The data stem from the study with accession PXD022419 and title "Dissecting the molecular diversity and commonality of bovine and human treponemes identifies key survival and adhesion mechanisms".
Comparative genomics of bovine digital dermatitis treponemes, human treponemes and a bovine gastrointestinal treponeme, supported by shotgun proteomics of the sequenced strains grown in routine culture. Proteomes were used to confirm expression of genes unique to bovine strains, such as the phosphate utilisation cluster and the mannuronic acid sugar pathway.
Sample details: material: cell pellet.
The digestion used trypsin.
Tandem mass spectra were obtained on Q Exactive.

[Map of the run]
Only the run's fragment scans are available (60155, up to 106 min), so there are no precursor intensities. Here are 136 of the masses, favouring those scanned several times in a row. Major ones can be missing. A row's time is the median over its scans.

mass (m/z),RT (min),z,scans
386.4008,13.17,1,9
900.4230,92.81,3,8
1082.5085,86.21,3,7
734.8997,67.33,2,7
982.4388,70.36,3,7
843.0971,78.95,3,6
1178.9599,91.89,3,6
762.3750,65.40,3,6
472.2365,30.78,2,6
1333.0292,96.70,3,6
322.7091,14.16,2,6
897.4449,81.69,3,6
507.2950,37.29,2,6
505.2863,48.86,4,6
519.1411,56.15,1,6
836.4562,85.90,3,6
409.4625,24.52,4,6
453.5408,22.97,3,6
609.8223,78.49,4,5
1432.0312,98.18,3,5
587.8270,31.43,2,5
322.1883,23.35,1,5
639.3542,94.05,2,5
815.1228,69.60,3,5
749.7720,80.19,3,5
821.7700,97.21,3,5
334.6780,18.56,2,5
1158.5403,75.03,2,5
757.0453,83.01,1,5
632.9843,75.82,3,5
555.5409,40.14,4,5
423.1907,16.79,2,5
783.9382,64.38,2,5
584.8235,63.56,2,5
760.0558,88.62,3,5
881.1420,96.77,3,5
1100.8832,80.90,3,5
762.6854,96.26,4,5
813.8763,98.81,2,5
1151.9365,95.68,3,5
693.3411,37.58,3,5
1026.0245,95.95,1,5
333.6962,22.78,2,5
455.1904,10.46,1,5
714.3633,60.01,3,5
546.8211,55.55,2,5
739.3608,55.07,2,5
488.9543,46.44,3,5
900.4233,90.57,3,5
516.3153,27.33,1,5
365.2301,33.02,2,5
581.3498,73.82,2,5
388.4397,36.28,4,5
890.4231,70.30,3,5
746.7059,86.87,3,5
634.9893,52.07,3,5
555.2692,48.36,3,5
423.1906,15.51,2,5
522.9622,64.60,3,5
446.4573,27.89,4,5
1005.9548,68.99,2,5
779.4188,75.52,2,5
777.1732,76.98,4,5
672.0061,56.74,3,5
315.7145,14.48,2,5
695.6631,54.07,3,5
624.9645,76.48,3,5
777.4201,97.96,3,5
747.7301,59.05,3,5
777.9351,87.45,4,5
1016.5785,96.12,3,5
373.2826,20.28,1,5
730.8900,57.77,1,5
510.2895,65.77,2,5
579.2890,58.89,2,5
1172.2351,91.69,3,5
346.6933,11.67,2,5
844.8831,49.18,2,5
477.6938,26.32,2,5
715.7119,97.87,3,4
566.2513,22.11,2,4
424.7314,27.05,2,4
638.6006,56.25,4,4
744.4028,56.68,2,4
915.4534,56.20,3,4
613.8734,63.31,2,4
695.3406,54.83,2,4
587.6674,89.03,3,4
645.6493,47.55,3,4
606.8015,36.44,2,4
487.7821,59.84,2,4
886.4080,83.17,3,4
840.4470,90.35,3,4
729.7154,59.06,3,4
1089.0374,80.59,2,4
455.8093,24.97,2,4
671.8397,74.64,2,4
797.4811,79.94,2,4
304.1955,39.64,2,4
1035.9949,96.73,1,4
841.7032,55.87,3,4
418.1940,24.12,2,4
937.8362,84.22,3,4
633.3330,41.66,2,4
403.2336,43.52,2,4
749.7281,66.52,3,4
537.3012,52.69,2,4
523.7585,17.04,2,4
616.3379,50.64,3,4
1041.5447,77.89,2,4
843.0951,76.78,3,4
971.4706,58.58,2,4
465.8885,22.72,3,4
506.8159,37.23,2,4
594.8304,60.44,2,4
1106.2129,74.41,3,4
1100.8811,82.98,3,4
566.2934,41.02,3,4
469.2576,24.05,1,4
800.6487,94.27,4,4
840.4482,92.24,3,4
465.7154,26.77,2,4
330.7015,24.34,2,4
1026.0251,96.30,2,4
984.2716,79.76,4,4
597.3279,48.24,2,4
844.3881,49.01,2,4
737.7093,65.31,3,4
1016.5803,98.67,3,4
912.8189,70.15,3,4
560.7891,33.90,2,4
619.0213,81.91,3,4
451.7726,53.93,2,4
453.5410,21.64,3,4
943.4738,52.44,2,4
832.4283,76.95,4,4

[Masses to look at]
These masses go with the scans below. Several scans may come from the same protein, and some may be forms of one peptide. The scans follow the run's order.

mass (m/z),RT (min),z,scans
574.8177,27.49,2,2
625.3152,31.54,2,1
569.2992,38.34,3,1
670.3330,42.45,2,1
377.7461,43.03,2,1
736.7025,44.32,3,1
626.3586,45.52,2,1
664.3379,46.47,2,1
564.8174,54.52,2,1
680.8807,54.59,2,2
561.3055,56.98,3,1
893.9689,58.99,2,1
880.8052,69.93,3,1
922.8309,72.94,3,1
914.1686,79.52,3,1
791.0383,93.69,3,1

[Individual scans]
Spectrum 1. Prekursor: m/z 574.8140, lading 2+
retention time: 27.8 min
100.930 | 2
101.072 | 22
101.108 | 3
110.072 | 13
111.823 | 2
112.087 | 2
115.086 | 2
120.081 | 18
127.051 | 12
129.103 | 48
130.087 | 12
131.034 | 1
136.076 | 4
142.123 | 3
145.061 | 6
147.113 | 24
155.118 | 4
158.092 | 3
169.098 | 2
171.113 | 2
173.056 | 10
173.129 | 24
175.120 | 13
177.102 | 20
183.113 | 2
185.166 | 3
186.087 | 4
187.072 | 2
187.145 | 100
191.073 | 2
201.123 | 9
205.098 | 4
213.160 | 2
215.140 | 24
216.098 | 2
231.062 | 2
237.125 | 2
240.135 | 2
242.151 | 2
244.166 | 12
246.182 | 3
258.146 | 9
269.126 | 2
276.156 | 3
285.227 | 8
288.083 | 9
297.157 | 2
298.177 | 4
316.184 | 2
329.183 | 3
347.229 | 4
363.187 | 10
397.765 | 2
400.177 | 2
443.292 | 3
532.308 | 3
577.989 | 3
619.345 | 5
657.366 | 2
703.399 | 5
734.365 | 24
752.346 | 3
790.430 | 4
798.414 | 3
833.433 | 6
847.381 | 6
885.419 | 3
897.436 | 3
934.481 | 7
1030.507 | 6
Sequences that fit:
  TLTVDSGQTVK: 99%
From: Lipoprotein (FUT82_00660, A0AAE6IR85, Treponema phagedenis)
What each peak is:
101.072  imm. Q
101.108  imm. K
129.103  y(1)-H2O
130.087  y(1)-NH3
147.113  y(1)
187.145  a(2)
215.140  b(2)
246.182  y(2)
258.146  y(5)-NH3++
298.177  b(3)-H2O
316.184  b(3)
329.183  int. QTV
347.229  y(3)
532.308  y(5)
619.345  y(6)
734.365  y(7)
833.433  y(8)
885.419  b(9)-H2O
934.481  y(9)

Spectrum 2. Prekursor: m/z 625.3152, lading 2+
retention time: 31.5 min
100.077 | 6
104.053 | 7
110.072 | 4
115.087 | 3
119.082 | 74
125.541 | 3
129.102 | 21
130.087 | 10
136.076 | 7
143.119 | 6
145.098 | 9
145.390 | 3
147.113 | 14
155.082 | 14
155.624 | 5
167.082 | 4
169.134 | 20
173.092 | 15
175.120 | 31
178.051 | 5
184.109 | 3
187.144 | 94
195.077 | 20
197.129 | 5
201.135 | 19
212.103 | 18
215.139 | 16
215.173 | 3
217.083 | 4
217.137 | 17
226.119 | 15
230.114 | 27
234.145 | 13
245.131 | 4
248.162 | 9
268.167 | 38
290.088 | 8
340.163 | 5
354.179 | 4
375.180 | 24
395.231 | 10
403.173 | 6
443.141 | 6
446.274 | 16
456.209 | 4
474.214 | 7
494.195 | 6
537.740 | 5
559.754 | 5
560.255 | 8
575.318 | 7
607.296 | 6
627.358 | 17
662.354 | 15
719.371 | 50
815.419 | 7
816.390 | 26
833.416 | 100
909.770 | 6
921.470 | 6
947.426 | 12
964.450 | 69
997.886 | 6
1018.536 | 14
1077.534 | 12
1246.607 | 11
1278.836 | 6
Sequences that fit:
  ATLMNGSETVAR: 99%
From: Lipoprotein (FUT82_00660, A0AAE6IR85, Treponema phagedenis)
What each peak is:
104.053  imm. M
145.098  a(2)
155.082  b(2)-H2O
173.092  b(2)
175.120  y(1)
187.144  int. TL-CO
197.129  int. TL-H2O
215.139  int. TL
217.083  int. SE
217.137  int. LM-CO
245.131  int. LM
268.167  b(3)-H2O
446.274  y(4)
474.214  y(9)-NH3++
575.318  y(5)
662.354  y(6)
719.371  y(7)
816.390  y(8)-NH3
833.416  y(8)
947.426  y(9)-NH3
964.450  y(9)
1077.534  y(10)

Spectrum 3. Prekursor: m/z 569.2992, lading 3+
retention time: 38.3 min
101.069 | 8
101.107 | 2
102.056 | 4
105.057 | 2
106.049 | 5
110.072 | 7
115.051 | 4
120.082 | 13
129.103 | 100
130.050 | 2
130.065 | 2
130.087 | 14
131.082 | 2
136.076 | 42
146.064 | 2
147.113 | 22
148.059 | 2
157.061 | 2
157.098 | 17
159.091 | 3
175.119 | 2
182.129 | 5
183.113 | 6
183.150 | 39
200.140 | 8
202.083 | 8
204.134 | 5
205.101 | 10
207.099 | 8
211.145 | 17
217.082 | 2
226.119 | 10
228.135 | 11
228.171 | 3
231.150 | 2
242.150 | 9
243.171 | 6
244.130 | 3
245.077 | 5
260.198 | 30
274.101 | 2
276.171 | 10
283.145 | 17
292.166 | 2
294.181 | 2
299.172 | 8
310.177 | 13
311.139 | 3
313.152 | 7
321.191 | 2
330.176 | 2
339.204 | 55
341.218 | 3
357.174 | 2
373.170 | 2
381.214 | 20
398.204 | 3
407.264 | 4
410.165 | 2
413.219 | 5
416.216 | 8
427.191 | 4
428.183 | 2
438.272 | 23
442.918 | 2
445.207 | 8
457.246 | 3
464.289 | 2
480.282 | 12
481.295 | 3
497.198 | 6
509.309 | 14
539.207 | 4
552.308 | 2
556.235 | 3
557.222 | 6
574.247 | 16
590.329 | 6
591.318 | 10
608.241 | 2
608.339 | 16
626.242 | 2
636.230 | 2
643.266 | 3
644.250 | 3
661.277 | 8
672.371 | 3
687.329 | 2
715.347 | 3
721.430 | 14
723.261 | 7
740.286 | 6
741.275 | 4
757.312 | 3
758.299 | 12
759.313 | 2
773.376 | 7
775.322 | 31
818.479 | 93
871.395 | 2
Sequences that fit:
  SNKDESNIPIQVAYK: 99%
From: Lipoprotein (FUT82_00660, A0AAE6IR85, Treponema phagedenis)
What each peak is:
101.107  imm. K
102.056  imm. E
129.103  y(1)-H2O
130.087  y(1)-NH3
136.076  imm. Y
147.113  y(1)
202.083  b(2)
292.166  y(2)-H2O
299.172  int. QVA
310.177  y(2)
313.152  b(3)-NH3
330.176  b(3)
339.204  int. PIQ
341.218  int. IQV
373.170  int. KDE
381.214  y(3)
427.191  b(4)-H2O
438.272  int. NIPI
445.207  b(4)
480.282  y(4)
509.309  int. PIQVA
556.235  b(5)-H2O
557.222  b(5)-NH3
574.247  b(5)
591.318  y(5)-NH3
608.339  y(5)
643.266  b(6)-H2O
644.250  b(6)-NH3
661.277  b(6)
672.371  int. PIQVAY
721.430  y(6)
757.312  b(7)-H2O
758.299  b(7)-NH3
775.322  b(7)
818.479  y(7)

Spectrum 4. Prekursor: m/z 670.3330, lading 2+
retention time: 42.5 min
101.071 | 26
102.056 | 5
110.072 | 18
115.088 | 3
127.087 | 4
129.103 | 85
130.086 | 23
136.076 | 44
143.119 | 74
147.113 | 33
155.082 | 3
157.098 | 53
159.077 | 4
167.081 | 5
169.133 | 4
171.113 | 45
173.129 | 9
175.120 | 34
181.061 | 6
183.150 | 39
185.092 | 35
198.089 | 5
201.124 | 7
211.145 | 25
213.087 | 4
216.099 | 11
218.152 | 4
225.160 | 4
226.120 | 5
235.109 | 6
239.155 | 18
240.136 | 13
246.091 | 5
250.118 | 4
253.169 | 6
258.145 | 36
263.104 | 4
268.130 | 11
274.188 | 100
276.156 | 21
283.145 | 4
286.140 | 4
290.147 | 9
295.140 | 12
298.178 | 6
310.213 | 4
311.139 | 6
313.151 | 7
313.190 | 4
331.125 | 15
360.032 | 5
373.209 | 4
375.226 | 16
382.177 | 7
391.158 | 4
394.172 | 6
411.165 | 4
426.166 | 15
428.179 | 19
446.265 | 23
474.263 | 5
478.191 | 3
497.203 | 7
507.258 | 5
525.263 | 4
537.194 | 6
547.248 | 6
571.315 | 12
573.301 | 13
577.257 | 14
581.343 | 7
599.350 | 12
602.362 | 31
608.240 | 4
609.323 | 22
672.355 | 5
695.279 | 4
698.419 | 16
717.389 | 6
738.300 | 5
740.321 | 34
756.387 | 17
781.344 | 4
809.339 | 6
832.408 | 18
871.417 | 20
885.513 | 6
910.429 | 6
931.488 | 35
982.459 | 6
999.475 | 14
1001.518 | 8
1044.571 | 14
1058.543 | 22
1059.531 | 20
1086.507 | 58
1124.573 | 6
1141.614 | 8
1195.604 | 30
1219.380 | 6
Sequences that fit:
  GVPSQDFYAVEK: 99%
From: Lipoprotein (FUT82_00660, A0AAE6IR85, Treponema phagedenis)
What each peak is:
101.071  imm. Q
102.056  imm. E
129.103  a(2)
130.086  y(1)-NH3
136.076  imm. Y
147.113  y(1)
157.098  b(2)
258.145  y(2)-H2O
276.156  y(2)
295.140  int. PSQ-H2O
313.151  int. PSQ
331.125  int. SQD
375.226  y(3)
382.177  int. FYA
391.158  int. QDF
426.166  int. DFY
428.179  int. PSQD
446.265  y(4)
478.191  int. SQDF
497.203  int. DFYA
609.323  y(5)
756.387  y(6)
871.417  y(7)
982.459  y(8)-NH3
999.475  y(8)
1086.507  y(9)

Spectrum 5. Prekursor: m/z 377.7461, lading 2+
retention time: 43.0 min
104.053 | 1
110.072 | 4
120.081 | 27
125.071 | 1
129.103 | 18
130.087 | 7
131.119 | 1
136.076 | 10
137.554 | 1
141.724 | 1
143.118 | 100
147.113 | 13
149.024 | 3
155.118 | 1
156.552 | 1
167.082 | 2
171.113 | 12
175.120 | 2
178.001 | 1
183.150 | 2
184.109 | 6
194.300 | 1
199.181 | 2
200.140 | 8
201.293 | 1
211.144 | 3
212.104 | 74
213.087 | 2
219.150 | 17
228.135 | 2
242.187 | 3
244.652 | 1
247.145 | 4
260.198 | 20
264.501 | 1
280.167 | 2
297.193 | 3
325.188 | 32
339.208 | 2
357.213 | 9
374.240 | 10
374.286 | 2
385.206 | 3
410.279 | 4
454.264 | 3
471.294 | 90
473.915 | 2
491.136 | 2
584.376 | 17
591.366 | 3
Sequences that fit:
  GIIPNIK: 99%
From: Lipoprotein (FUT82_00660, A0AAE6IR85, Treponema phagedenis)
What each peak is:
129.103  y(1)-H2O
130.087  y(1)-NH3
143.118  a(2)
147.113  y(1)
171.113  b(2)
183.150  int. IP-CO
184.109  int. PN-CO
200.140  int. NI-CO
211.144  int. IP
212.104  int. PN
228.135  int. NI
242.187  y(2)-H2O
260.198  y(2)
325.188  int. IPN
357.213  y(3)-NH3
374.240  y(3)
454.264  y(4)-NH3
471.294  y(4)
584.376  y(5)

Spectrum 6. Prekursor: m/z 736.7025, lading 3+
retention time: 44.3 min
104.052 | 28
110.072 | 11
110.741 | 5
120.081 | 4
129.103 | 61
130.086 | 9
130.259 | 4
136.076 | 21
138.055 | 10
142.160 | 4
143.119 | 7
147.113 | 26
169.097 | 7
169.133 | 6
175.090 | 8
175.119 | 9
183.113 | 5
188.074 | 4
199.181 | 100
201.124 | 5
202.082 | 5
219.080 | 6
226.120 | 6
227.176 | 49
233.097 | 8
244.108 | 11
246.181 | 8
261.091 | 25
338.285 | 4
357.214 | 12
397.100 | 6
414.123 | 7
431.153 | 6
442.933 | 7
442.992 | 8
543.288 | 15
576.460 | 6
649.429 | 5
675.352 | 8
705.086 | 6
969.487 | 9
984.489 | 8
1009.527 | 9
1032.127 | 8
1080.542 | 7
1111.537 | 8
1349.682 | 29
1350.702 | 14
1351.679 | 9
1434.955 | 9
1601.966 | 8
Sequences that fit:
  IIMASNNDPATADYVEKEVK: 90%
From: Lipoprotein (FUT82_00660, A0AAE6IR85, Treponema phagedenis)
What each peak is:
104.052  imm. M
129.103  y(1)-H2O
130.086  y(1)-NH3
136.076  imm. Y
147.113  y(1)
169.097  int. PA
199.181  a(2)
202.082  int. SN
227.176  b(2)
246.181  y(2)
357.214  y(3)-H2O
431.153  int. SNND
675.352  y(12)++
1009.527  y(8)
1080.542  y(9)
1349.682  y(12)

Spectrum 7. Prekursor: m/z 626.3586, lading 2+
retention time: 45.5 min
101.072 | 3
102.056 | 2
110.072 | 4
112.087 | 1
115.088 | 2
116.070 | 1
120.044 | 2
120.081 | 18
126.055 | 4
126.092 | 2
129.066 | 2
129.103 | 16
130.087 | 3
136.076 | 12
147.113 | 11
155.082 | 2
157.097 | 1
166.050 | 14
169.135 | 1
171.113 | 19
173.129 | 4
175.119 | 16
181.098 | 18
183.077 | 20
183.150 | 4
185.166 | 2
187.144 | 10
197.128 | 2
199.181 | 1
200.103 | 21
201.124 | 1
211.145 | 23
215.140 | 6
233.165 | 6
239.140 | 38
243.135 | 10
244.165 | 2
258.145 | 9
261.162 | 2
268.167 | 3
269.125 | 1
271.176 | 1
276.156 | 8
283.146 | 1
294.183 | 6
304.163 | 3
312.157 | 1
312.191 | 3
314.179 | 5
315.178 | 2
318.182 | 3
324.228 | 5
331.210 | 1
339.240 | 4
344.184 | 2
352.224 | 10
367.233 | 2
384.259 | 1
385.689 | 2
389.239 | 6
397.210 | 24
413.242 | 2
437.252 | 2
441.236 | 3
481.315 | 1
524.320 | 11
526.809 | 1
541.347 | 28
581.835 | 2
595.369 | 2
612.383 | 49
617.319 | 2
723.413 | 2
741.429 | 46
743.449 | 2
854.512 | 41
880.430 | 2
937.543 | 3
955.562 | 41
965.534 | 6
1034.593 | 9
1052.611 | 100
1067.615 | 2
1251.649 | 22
Sequences that fit:
  AQPTLEAPLGVR: 99%
From: Lipoprotein (FUT82_00660, A0AAE6IR85, Treponema phagedenis)
What each peak is:
101.072  imm. Q
102.056  imm. E
112.087  imm. R-NH3
129.103  int. GV-CO
157.097  int. GV
171.113  int. LG
175.119  y(1)
183.077  b(2)-NH3
183.150  int. PL-CO
187.144  int. TL-CO
197.128  int. TL-H2O
200.103  b(2)
211.145  int. PL
215.140  int. TL
243.135  int. LE
268.167  int. PLG
294.183  int. PTL-H2O
312.191  int. PTL
331.210  y(3)
344.184  int. TLE
367.233  int. PLGV
441.236  int. PTLE
524.320  y(5)-NH3
526.809  y(10)++
541.347  y(5)
581.835  y(11)-H2O++
612.383  y(6)
723.413  y(7)-H2O
741.429  y(7)
854.512  y(8)
937.543  y(9)-H2O
955.562  y(9)
1034.593  y(10)-H2O
1052.611  y(10)

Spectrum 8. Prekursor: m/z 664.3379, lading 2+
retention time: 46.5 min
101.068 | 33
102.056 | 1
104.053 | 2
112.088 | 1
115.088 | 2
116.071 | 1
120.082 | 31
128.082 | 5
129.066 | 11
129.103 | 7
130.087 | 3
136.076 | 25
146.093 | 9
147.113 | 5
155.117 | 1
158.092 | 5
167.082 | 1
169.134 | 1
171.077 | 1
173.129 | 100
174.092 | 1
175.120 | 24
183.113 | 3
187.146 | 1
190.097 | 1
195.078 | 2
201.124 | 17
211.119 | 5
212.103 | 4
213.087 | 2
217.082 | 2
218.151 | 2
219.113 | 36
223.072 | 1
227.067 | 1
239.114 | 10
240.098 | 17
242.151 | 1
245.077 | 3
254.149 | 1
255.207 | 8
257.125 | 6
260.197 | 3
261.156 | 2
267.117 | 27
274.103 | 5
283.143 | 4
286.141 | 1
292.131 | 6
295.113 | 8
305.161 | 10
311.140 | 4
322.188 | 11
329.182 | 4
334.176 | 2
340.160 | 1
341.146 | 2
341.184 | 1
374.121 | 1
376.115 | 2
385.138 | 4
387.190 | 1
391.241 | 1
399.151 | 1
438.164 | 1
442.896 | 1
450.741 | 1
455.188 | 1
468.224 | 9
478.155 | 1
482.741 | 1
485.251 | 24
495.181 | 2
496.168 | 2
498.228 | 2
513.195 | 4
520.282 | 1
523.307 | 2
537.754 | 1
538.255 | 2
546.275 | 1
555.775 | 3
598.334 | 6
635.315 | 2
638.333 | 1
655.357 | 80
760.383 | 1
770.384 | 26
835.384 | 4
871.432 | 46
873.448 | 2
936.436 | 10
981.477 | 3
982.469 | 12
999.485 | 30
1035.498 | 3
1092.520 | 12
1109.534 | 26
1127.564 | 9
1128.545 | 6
Sequences that fit:
  SIQQTDGLYFR: 99%
From: Lipoprotein (FUT82_00660, A0AAE6IR85, Treponema phagedenis)
What each peak is:
112.088  imm. R-NH3
120.082  imm. F
136.076  imm. Y
158.092  y(1)-NH3
173.129  a(2)
175.120  y(1)
183.113  b(2)-H2O
201.124  b(2)
217.082  int. TD
242.151  int. IQ
257.125  int. QQ
274.103  int. TDG
283.143  int. YF-CO
286.141  int. DGL
305.161  y(2)-NH3
311.140  int. YF
322.188  y(2)
329.182  b(3)
334.176  int. GLY
387.190  int. TDGL
468.224  y(3)-NH3
485.251  y(3)
598.334  y(4)
638.333  y(5)-NH3
655.357  y(5)
770.384  y(6)
871.432  y(7)
981.477  y(8)-H2O
982.469  y(8)-NH3
999.485  y(8)
1109.534  y(9)-H2O
Another precursor seems to contribute: YMVTAEDEMLK (2+, m/z 665.31): y(1) 147.113, y(2) 260.197, b(2) 295.113, y(3) 391.241, y(4) 520.282, y(7) 835.384, y(8) 936.436, y(9) 1035.498

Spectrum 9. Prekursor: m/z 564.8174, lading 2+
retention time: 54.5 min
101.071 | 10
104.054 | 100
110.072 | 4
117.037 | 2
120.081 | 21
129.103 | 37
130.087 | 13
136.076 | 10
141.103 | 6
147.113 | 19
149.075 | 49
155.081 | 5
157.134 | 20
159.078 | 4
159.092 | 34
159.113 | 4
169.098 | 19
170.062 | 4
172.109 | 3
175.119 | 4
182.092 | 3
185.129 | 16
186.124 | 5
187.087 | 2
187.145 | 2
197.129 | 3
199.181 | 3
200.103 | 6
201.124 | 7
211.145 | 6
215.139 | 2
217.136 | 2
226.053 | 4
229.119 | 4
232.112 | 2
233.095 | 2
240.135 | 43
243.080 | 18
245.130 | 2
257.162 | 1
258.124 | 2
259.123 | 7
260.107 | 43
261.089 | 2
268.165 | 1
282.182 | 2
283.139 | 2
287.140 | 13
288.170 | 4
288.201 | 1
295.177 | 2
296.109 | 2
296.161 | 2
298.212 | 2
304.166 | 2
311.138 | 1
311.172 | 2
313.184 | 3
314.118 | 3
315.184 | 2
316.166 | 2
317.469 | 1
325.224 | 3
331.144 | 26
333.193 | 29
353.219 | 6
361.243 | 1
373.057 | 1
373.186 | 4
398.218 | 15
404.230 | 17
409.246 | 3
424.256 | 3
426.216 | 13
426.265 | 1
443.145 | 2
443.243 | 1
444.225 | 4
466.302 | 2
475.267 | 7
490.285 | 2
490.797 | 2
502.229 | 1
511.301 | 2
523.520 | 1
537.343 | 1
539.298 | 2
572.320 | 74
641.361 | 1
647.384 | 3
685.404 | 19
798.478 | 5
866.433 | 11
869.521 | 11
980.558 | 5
Sequences that fit:
  MQAILPAAWK: 99%
From: Lipoprotein (FUT82_00660, A0AAE6IR85, Treponema phagedenis)
What each peak is:
101.071  imm. Q
104.054  imm. M
129.103  y(1)-H2O
130.087  y(1)-NH3
141.103  int. PA-CO
147.113  y(1)
157.134  int. AI-CO
159.092  imm. W
169.098  int. PA
172.109  int. QA-CO
185.129  int. AI
200.103  int. QA
211.145  int. LP
232.112  a(2)
240.135  int. PAA
243.080  b(2)-NH3
258.124  int. AW
260.107  b(2)
282.182  int. LPA
298.212  int. AIL
314.118  b(3)-NH3
315.184  y(2)-H2O
316.166  y(2)-NH3
331.144  b(3)
333.193  y(2)
353.219  int. LPAA
404.230  y(3)
426.216  b(4)-H2O
444.225  b(4)
475.267  y(4)
539.298  b(5)-H2O
572.320  y(5)
685.404  y(6)
869.521  y(8)
980.558  y(9)-NH3

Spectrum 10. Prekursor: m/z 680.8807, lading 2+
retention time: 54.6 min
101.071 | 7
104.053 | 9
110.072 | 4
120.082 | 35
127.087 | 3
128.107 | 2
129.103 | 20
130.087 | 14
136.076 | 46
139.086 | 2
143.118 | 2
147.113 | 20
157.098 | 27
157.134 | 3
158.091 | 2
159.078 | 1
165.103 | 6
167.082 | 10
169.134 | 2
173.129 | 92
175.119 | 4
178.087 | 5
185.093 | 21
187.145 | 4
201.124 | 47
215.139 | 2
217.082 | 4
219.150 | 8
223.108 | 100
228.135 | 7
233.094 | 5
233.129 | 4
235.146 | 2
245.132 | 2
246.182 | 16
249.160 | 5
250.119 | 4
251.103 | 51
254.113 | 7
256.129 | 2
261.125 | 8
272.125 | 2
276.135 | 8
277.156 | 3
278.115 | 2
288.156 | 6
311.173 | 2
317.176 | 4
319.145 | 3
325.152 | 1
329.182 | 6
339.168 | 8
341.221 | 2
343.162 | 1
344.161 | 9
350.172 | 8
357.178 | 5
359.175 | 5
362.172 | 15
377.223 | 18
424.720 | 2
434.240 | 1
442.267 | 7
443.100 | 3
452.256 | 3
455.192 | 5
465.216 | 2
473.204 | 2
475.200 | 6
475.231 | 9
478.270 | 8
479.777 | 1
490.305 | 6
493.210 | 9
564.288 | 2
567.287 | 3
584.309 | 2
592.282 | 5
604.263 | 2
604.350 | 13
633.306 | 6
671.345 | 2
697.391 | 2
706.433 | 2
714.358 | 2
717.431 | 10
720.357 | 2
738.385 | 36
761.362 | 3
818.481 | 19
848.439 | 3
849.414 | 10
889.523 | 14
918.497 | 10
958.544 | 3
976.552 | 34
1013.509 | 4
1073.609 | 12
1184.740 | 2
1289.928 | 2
Sequences that fit:
  SLSPSATINLMVK: 99%
From: Lipoprotein (FUT82_00660, A0AAE6IR85, Treponema phagedenis)
What each peak is:
104.053  imm. M
129.103  y(1)-H2O
130.087  y(1)-NH3
147.113  y(1)
173.129  a(2)
201.124  b(2)
246.182  y(2)
254.113  int. SPS-H2O
256.129  int. PSA
272.125  int. SPS
288.156  b(3)
311.173  int. TIN-H2O
329.182  int. TIN
341.221  int. INL
343.162  int. SPSA
357.178  int. PSAT
359.175  int. NLM
377.223  y(3)
442.267  int. TINL
479.777  y(9)-H2O++
490.305  y(4)
584.309  int. PSATIN
604.350  y(5)
717.431  y(6)
818.481  y(7)
889.523  y(8)
958.544  y(9)-H2O
976.552  y(9)
1073.609  y(10)
Another precursor seems to contribute: SYVFQPYTMVK (2+, m/z 681.84): b(2) 251.103, b(3) 350.172, y(4) 478.270, y(6) 738.385, y(8) 1013.509

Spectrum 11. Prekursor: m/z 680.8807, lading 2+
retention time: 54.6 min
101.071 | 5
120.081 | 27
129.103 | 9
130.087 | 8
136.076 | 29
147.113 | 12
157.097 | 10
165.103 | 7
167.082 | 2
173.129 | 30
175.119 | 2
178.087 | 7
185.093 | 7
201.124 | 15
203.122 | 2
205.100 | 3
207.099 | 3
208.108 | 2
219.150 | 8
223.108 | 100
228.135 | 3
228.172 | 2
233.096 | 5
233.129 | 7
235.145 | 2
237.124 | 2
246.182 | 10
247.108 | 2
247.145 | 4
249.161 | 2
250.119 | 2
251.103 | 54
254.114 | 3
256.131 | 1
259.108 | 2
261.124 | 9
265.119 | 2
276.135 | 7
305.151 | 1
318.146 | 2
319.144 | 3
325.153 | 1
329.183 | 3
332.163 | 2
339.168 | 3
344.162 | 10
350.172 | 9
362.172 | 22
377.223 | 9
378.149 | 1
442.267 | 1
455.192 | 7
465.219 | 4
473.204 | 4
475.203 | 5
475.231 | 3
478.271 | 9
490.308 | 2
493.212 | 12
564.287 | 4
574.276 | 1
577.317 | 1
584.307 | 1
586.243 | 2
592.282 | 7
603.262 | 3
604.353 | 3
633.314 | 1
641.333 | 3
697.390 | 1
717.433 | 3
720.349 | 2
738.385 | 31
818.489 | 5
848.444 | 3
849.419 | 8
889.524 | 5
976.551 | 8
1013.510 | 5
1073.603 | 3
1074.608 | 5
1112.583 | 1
The same precursor as scan 10 and at about the same time. Recurring here: scan 10's y(3), y(4), y(5), y(6), y(7), y(8), y(9) and y(10).
Sequences that fit:
  SLSPSATINLMVK: 99%
From: Lipoprotein (FUT82_00660, A0AAE6IR85, Treponema phagedenis)
What each peak is:
129.103  y(1)-H2O
130.087  y(1)-NH3
147.113  y(1)
173.129  a(2)
201.124  b(2)
228.172  y(2)-H2O
246.182  y(2)
377.223  y(3)
490.308  y(4)
604.353  y(5)
717.433  y(6)
818.489  y(7)
889.524  y(8)
976.551  y(9)
1073.603  y(10)
Another precursor seems to contribute: SYVFQPYTMVK (2+, m/z 681.84): b(2) 251.103, b(3) 350.172, y(4) 478.271, y(5) 641.333, y(6) 738.385, y(8) 1013.510, y(9) 1112.583

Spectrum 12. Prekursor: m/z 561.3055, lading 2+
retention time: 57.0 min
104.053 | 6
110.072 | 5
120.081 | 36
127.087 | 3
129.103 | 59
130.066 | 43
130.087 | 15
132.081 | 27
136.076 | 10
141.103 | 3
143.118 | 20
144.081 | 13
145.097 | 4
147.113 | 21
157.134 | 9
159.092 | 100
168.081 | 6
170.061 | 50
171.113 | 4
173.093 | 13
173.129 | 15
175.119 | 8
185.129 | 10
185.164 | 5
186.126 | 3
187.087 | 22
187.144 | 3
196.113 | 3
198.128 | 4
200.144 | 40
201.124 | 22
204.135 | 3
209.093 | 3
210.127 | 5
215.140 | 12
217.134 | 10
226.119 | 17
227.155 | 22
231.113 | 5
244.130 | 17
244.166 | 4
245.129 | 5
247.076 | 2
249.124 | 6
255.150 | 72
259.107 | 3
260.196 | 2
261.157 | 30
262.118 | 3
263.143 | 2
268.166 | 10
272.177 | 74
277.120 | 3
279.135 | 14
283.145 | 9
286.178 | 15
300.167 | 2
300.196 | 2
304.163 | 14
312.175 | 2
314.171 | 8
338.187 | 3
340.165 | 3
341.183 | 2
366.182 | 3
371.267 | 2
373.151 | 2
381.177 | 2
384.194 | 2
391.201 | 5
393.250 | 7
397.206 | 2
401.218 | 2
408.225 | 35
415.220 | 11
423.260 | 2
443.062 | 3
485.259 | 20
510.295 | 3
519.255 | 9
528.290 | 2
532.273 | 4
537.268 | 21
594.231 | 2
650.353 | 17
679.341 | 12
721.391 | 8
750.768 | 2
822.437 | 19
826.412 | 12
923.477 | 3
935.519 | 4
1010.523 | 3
Sequences that fit:
  WLTAIEFNK: 99%
From: Lipoprotein (FUT82_00660, A0AAE6IR85, Treponema phagedenis)
What each peak is:
120.081  imm. F
129.103  y(1)-H2O
130.087  y(1)-NH3
147.113  y(1)
159.092  imm. W
244.130  y(2)-NH3
261.157  y(2)
268.166  int. LTA-H2O
272.177  a(2)
286.178  int. LTA
300.167  b(2)
314.171  int. AIE
391.201  y(3)-NH3
401.218  b(3)
408.225  y(3)
415.220  int. TAIE
519.255  y(4)-H2O
537.268  y(4)
650.353  y(5)
721.391  y(6)
822.437  y(7)
935.519  y(8)

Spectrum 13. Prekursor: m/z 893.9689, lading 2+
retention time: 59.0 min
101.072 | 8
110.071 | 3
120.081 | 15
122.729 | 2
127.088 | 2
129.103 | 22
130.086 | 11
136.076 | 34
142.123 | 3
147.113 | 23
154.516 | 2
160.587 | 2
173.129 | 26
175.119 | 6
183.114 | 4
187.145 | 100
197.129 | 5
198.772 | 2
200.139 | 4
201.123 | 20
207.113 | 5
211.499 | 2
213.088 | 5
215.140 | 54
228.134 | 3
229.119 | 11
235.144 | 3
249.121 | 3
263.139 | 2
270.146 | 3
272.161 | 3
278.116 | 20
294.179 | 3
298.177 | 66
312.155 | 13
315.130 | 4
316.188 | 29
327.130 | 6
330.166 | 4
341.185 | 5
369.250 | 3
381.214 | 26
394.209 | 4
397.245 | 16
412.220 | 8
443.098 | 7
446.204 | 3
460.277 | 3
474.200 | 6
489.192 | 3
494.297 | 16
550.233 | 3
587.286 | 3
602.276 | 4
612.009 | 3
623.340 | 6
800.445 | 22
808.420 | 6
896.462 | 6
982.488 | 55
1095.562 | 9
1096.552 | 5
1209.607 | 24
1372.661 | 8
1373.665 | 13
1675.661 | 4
Sequences that fit:
  TITVYNISSGQELSFK: 99%
From: Lipoprotein (FUT82_00660, A0AAE6IR85, Treponema phagedenis)
What each peak is:
101.072  imm. Q
120.081  imm. F
129.103  y(1)-H2O
130.086  y(1)-NH3
136.076  imm. Y
147.113  y(1)
173.129  int. TV-CO
183.114  int. TV-H2O
187.145  a(2)
197.129  b(2)-H2O
200.139  int. NI-CO
201.123  int. TV
215.140  b(2)
228.134  int. NI
235.144  int. VY-CO
263.139  int. VY
278.116  int. YN
294.179  y(2)
298.177  b(3)-H2O
312.155  int. ELS-H2O
315.130  int. GQE
316.188  b(3)
330.166  int. ELS
381.214  y(3)
397.245  b(4)-H2O
494.297  y(4)
623.340  y(5)
808.420  y(7)
982.488  y(9)
1095.562  y(10)
1209.607  y(11)
1372.661  y(12)
1373.665  y(12) M+1

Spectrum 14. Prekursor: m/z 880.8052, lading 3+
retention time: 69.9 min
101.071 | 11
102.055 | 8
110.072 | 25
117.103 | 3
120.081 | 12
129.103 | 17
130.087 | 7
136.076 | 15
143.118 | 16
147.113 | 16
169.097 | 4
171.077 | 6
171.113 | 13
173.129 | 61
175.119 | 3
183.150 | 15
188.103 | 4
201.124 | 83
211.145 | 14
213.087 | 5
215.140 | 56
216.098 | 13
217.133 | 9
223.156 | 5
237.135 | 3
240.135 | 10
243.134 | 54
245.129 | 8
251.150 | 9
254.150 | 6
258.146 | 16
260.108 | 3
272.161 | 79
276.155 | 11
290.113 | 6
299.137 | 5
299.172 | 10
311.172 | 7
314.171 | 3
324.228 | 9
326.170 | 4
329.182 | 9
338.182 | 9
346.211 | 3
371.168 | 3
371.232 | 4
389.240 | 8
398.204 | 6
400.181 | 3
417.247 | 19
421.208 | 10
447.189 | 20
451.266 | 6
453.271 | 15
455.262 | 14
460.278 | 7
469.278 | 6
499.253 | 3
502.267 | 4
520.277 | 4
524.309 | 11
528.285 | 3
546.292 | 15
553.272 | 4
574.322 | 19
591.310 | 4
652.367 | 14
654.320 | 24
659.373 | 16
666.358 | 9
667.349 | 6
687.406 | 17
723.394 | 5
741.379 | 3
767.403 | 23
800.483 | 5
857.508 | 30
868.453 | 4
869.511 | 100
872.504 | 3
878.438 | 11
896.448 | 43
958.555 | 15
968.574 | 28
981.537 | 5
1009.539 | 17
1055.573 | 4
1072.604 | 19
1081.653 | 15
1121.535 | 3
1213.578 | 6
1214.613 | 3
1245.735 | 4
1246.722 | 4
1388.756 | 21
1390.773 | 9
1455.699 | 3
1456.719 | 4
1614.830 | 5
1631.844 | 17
Sequences that fit:
  IETSQTVHIPFSDINTGLLNAIEK: 99%
From: Lipoprotein (FUT82_00660, A0AAE6IR85, Treponema phagedenis)
What each peak is:
101.071  imm. Q
102.055  imm. E
110.072  imm. H
120.081  imm. F
129.103  y(1)-H2O
130.087  y(1)-NH3
147.113  y(1)
215.140  a(2)
243.134  b(2)
258.146  y(2)-H2O
276.155  y(2)
299.172  int. LNA
311.172  int. QTV-H2O
314.171  int. AIE
326.170  b(3)-H2O
329.182  int. QTV
338.182  int. TVH
371.232  y(3)-H2O
389.240  y(3)
447.189  int. PFSD
451.266  int. TVHI
460.278  y(4)
528.285  y(10)-NH3++
574.322  y(5)
687.406  y(6)
741.379  b(7)-H2O
800.483  y(7)
857.508  y(8)
868.453  a(8)
878.438  b(8)-H2O
896.448  b(8)
958.555  y(9)
981.537  a(9)
1009.539  b(9)
1055.573  y(10)-NH3
1072.604  y(10)
1455.699  b(13)
1614.830  y(15)-NH3
1631.844  y(15)
Another precursor seems to contribute: TVAVGSYLVPILEAQAK (2+, m/z 880.01): b(2) 201.124, b(3) 272.161, y(3) 346.211, y(4) 417.247, y(5) 546.292, y(6) 659.373, y(8) 869.511, y(9) 968.574

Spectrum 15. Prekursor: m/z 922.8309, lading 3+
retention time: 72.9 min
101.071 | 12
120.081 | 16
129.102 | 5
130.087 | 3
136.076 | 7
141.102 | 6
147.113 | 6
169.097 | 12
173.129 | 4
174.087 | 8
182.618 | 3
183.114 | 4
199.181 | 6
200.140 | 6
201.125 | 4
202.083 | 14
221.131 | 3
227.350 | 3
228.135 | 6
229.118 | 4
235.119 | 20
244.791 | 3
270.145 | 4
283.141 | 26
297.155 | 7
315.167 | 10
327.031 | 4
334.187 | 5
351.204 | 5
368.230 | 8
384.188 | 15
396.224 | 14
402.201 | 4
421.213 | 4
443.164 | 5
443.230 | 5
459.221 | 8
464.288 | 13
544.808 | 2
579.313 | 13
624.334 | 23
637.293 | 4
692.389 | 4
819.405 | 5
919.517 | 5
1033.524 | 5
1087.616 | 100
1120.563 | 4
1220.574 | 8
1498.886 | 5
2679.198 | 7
Sequences that fit:
  NSLSIPHVSESSLTQVPANLLDIGFK: 90%
From: Lipoprotein (FUT82_00660, A0AAE6IR85, Treponema phagedenis)
What each peak is:
101.071  imm. Q
120.081  imm. F
129.102  y(1)-H2O
130.087  y(1)-NH3
141.102  int. PA-CO
147.113  y(1)
169.097  int. PA
173.129  int. SL-CO
174.087  a(2)
183.114  int. SL-H2O
200.140  int. QV-CO
201.125  int. SL
202.083  b(2)
228.135  int. QV
229.118  int. LD
235.119  int. PH
283.141  int. PAN
297.155  b(3)-H2O
315.167  b(3)
334.187  int. PHV
351.204  y(3)
384.188  b(4)-H2O
396.224  int. QVPA
402.201  b(4)
464.288  y(4)
579.313  y(5)
624.334  int. PANLLD
637.293  int. PHVSES
919.517  y(8)
1087.616  y(10)

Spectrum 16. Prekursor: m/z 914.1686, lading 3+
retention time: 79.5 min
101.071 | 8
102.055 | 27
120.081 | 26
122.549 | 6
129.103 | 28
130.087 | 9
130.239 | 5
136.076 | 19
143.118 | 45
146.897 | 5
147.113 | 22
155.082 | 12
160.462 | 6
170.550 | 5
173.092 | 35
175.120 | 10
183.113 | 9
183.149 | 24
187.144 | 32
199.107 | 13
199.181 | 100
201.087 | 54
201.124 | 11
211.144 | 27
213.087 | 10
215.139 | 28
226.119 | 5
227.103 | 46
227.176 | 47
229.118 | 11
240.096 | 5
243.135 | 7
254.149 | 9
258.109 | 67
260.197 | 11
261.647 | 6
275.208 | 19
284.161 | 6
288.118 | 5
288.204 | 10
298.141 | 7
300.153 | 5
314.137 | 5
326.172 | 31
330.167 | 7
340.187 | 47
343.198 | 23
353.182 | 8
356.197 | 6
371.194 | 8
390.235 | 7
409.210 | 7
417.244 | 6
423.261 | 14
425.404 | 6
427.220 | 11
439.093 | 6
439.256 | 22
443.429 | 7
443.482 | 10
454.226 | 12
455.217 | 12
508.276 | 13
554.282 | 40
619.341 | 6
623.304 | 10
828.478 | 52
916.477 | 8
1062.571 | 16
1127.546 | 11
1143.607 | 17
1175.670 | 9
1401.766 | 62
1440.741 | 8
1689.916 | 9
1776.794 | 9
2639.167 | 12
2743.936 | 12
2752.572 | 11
Sequences that fit:
  AEGITIDPIEVSIPEISFPLDIDKK isolated at M+1: 90%
From: Lipoprotein (FUT82_00660, A0AAE6IR85, Treponema phagedenis)
What each peak is:
102.055  imm. E
120.081  imm. F
129.103  y(1)-H2O
130.087  y(1)-NH3
147.113  y(1)
173.092  a(2)
201.087  b(2)
240.096  b(3)-H2O
258.109  b(3)
275.208  y(2)
300.153  int. EGI
326.172  int. IDP
330.167  int. TID
340.187  int. PIE
343.198  a(4)
353.182  b(4)-H2O
371.194  b(4)
390.235  y(3)
427.220  int. TIDP
439.256  int. IDPI
454.226  b(5)-H2O
455.217  int. DPIE
554.282  int. PLDID
828.478  y(7)
1175.670  y(10)
1401.766  y(12)

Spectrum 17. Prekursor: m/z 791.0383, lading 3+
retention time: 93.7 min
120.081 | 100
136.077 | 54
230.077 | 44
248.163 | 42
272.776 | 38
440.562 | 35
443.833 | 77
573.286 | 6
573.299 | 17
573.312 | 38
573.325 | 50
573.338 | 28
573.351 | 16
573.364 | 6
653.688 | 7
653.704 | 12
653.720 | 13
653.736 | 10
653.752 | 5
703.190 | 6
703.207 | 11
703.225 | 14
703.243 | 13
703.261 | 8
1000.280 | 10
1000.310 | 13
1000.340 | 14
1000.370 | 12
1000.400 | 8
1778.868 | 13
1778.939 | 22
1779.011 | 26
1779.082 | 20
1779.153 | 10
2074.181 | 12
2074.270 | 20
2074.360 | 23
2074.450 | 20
Sequences that fit:
  DNNAWATFMDIINEYPESLK: 50%
  something else: 50%
From: Lipoprotein (FUT82_00660, A0AAE6IR85, Treponema phagedenis), if the peptide is right
What each peak is:
120.081  imm. F
136.077  imm. Y
230.077  b(2)
573.325  y(5)

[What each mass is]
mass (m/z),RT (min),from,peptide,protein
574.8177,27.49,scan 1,TLTVDSGQTVK,Lipoprotein (A0AAE6IR85)
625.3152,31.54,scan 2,ATLMNGSETVAR,Lipoprotein (A0AAE6IR85)
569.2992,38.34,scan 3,SNKDESNIPIQVAYK,Lipoprotein (A0AAE6IR85)
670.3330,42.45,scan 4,GVPSQDFYAVEK,Lipoprotein (A0AAE6IR85)
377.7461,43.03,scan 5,GIIPNIK,Lipoprotein (A0AAE6IR85)
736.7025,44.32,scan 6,IIMASNNDPATADYVEKEVK,Lipoprotein (A0AAE6IR85)
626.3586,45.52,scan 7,AQPTLEAPLGVR,Lipoprotein (A0AAE6IR85)
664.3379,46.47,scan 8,SIQQTDGLYFR,Lipoprotein (A0AAE6IR85)
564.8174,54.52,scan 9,MQAILPAAWK,Lipoprotein (A0AAE6IR85)
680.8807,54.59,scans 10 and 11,SLSPSATINLMVK,Lipoprotein (A0AAE6IR85)
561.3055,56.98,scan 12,WLTAIEFNK,Lipoprotein (A0AAE6IR85)
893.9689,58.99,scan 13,TITVYNISSGQELSFK,Lipoprotein (A0AAE6IR85)
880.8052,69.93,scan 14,IETSQTVHIPFSDINTGLLNAIEK,Lipoprotein (A0AAE6IR85)
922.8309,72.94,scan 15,NSLSIPHVSESSLTQVPANLLDIGFK,Lipoprotein (A0AAE6IR85)
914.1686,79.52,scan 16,AEGITIDPIEVSIPEISFPLDIDKK isolated at M+1,Lipoprotein (A0AAE6IR85)
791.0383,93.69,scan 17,DNNAWATFMDIINEYPESLK (uncertain),"Lipoprotein (A0AAE6IR85), if the peptide is right"

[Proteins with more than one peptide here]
- Scans 1, 2, 3, 4, 5, 6, 7, 8, 9, 10, 11, 12, 13, 14, 15 and 16: 15 peptides of Lipoprotein (FUT82_00660, A0AAE6IR85, Treponema phagedenis). These scans cover residues 33-44, 139-162, 165-190, 210-233, 251-278, 286-310, 323-339, 341-351, 432-440, 522-537, 548-558 and 623-642 of its 882 residues. Scan 17 may belong here too.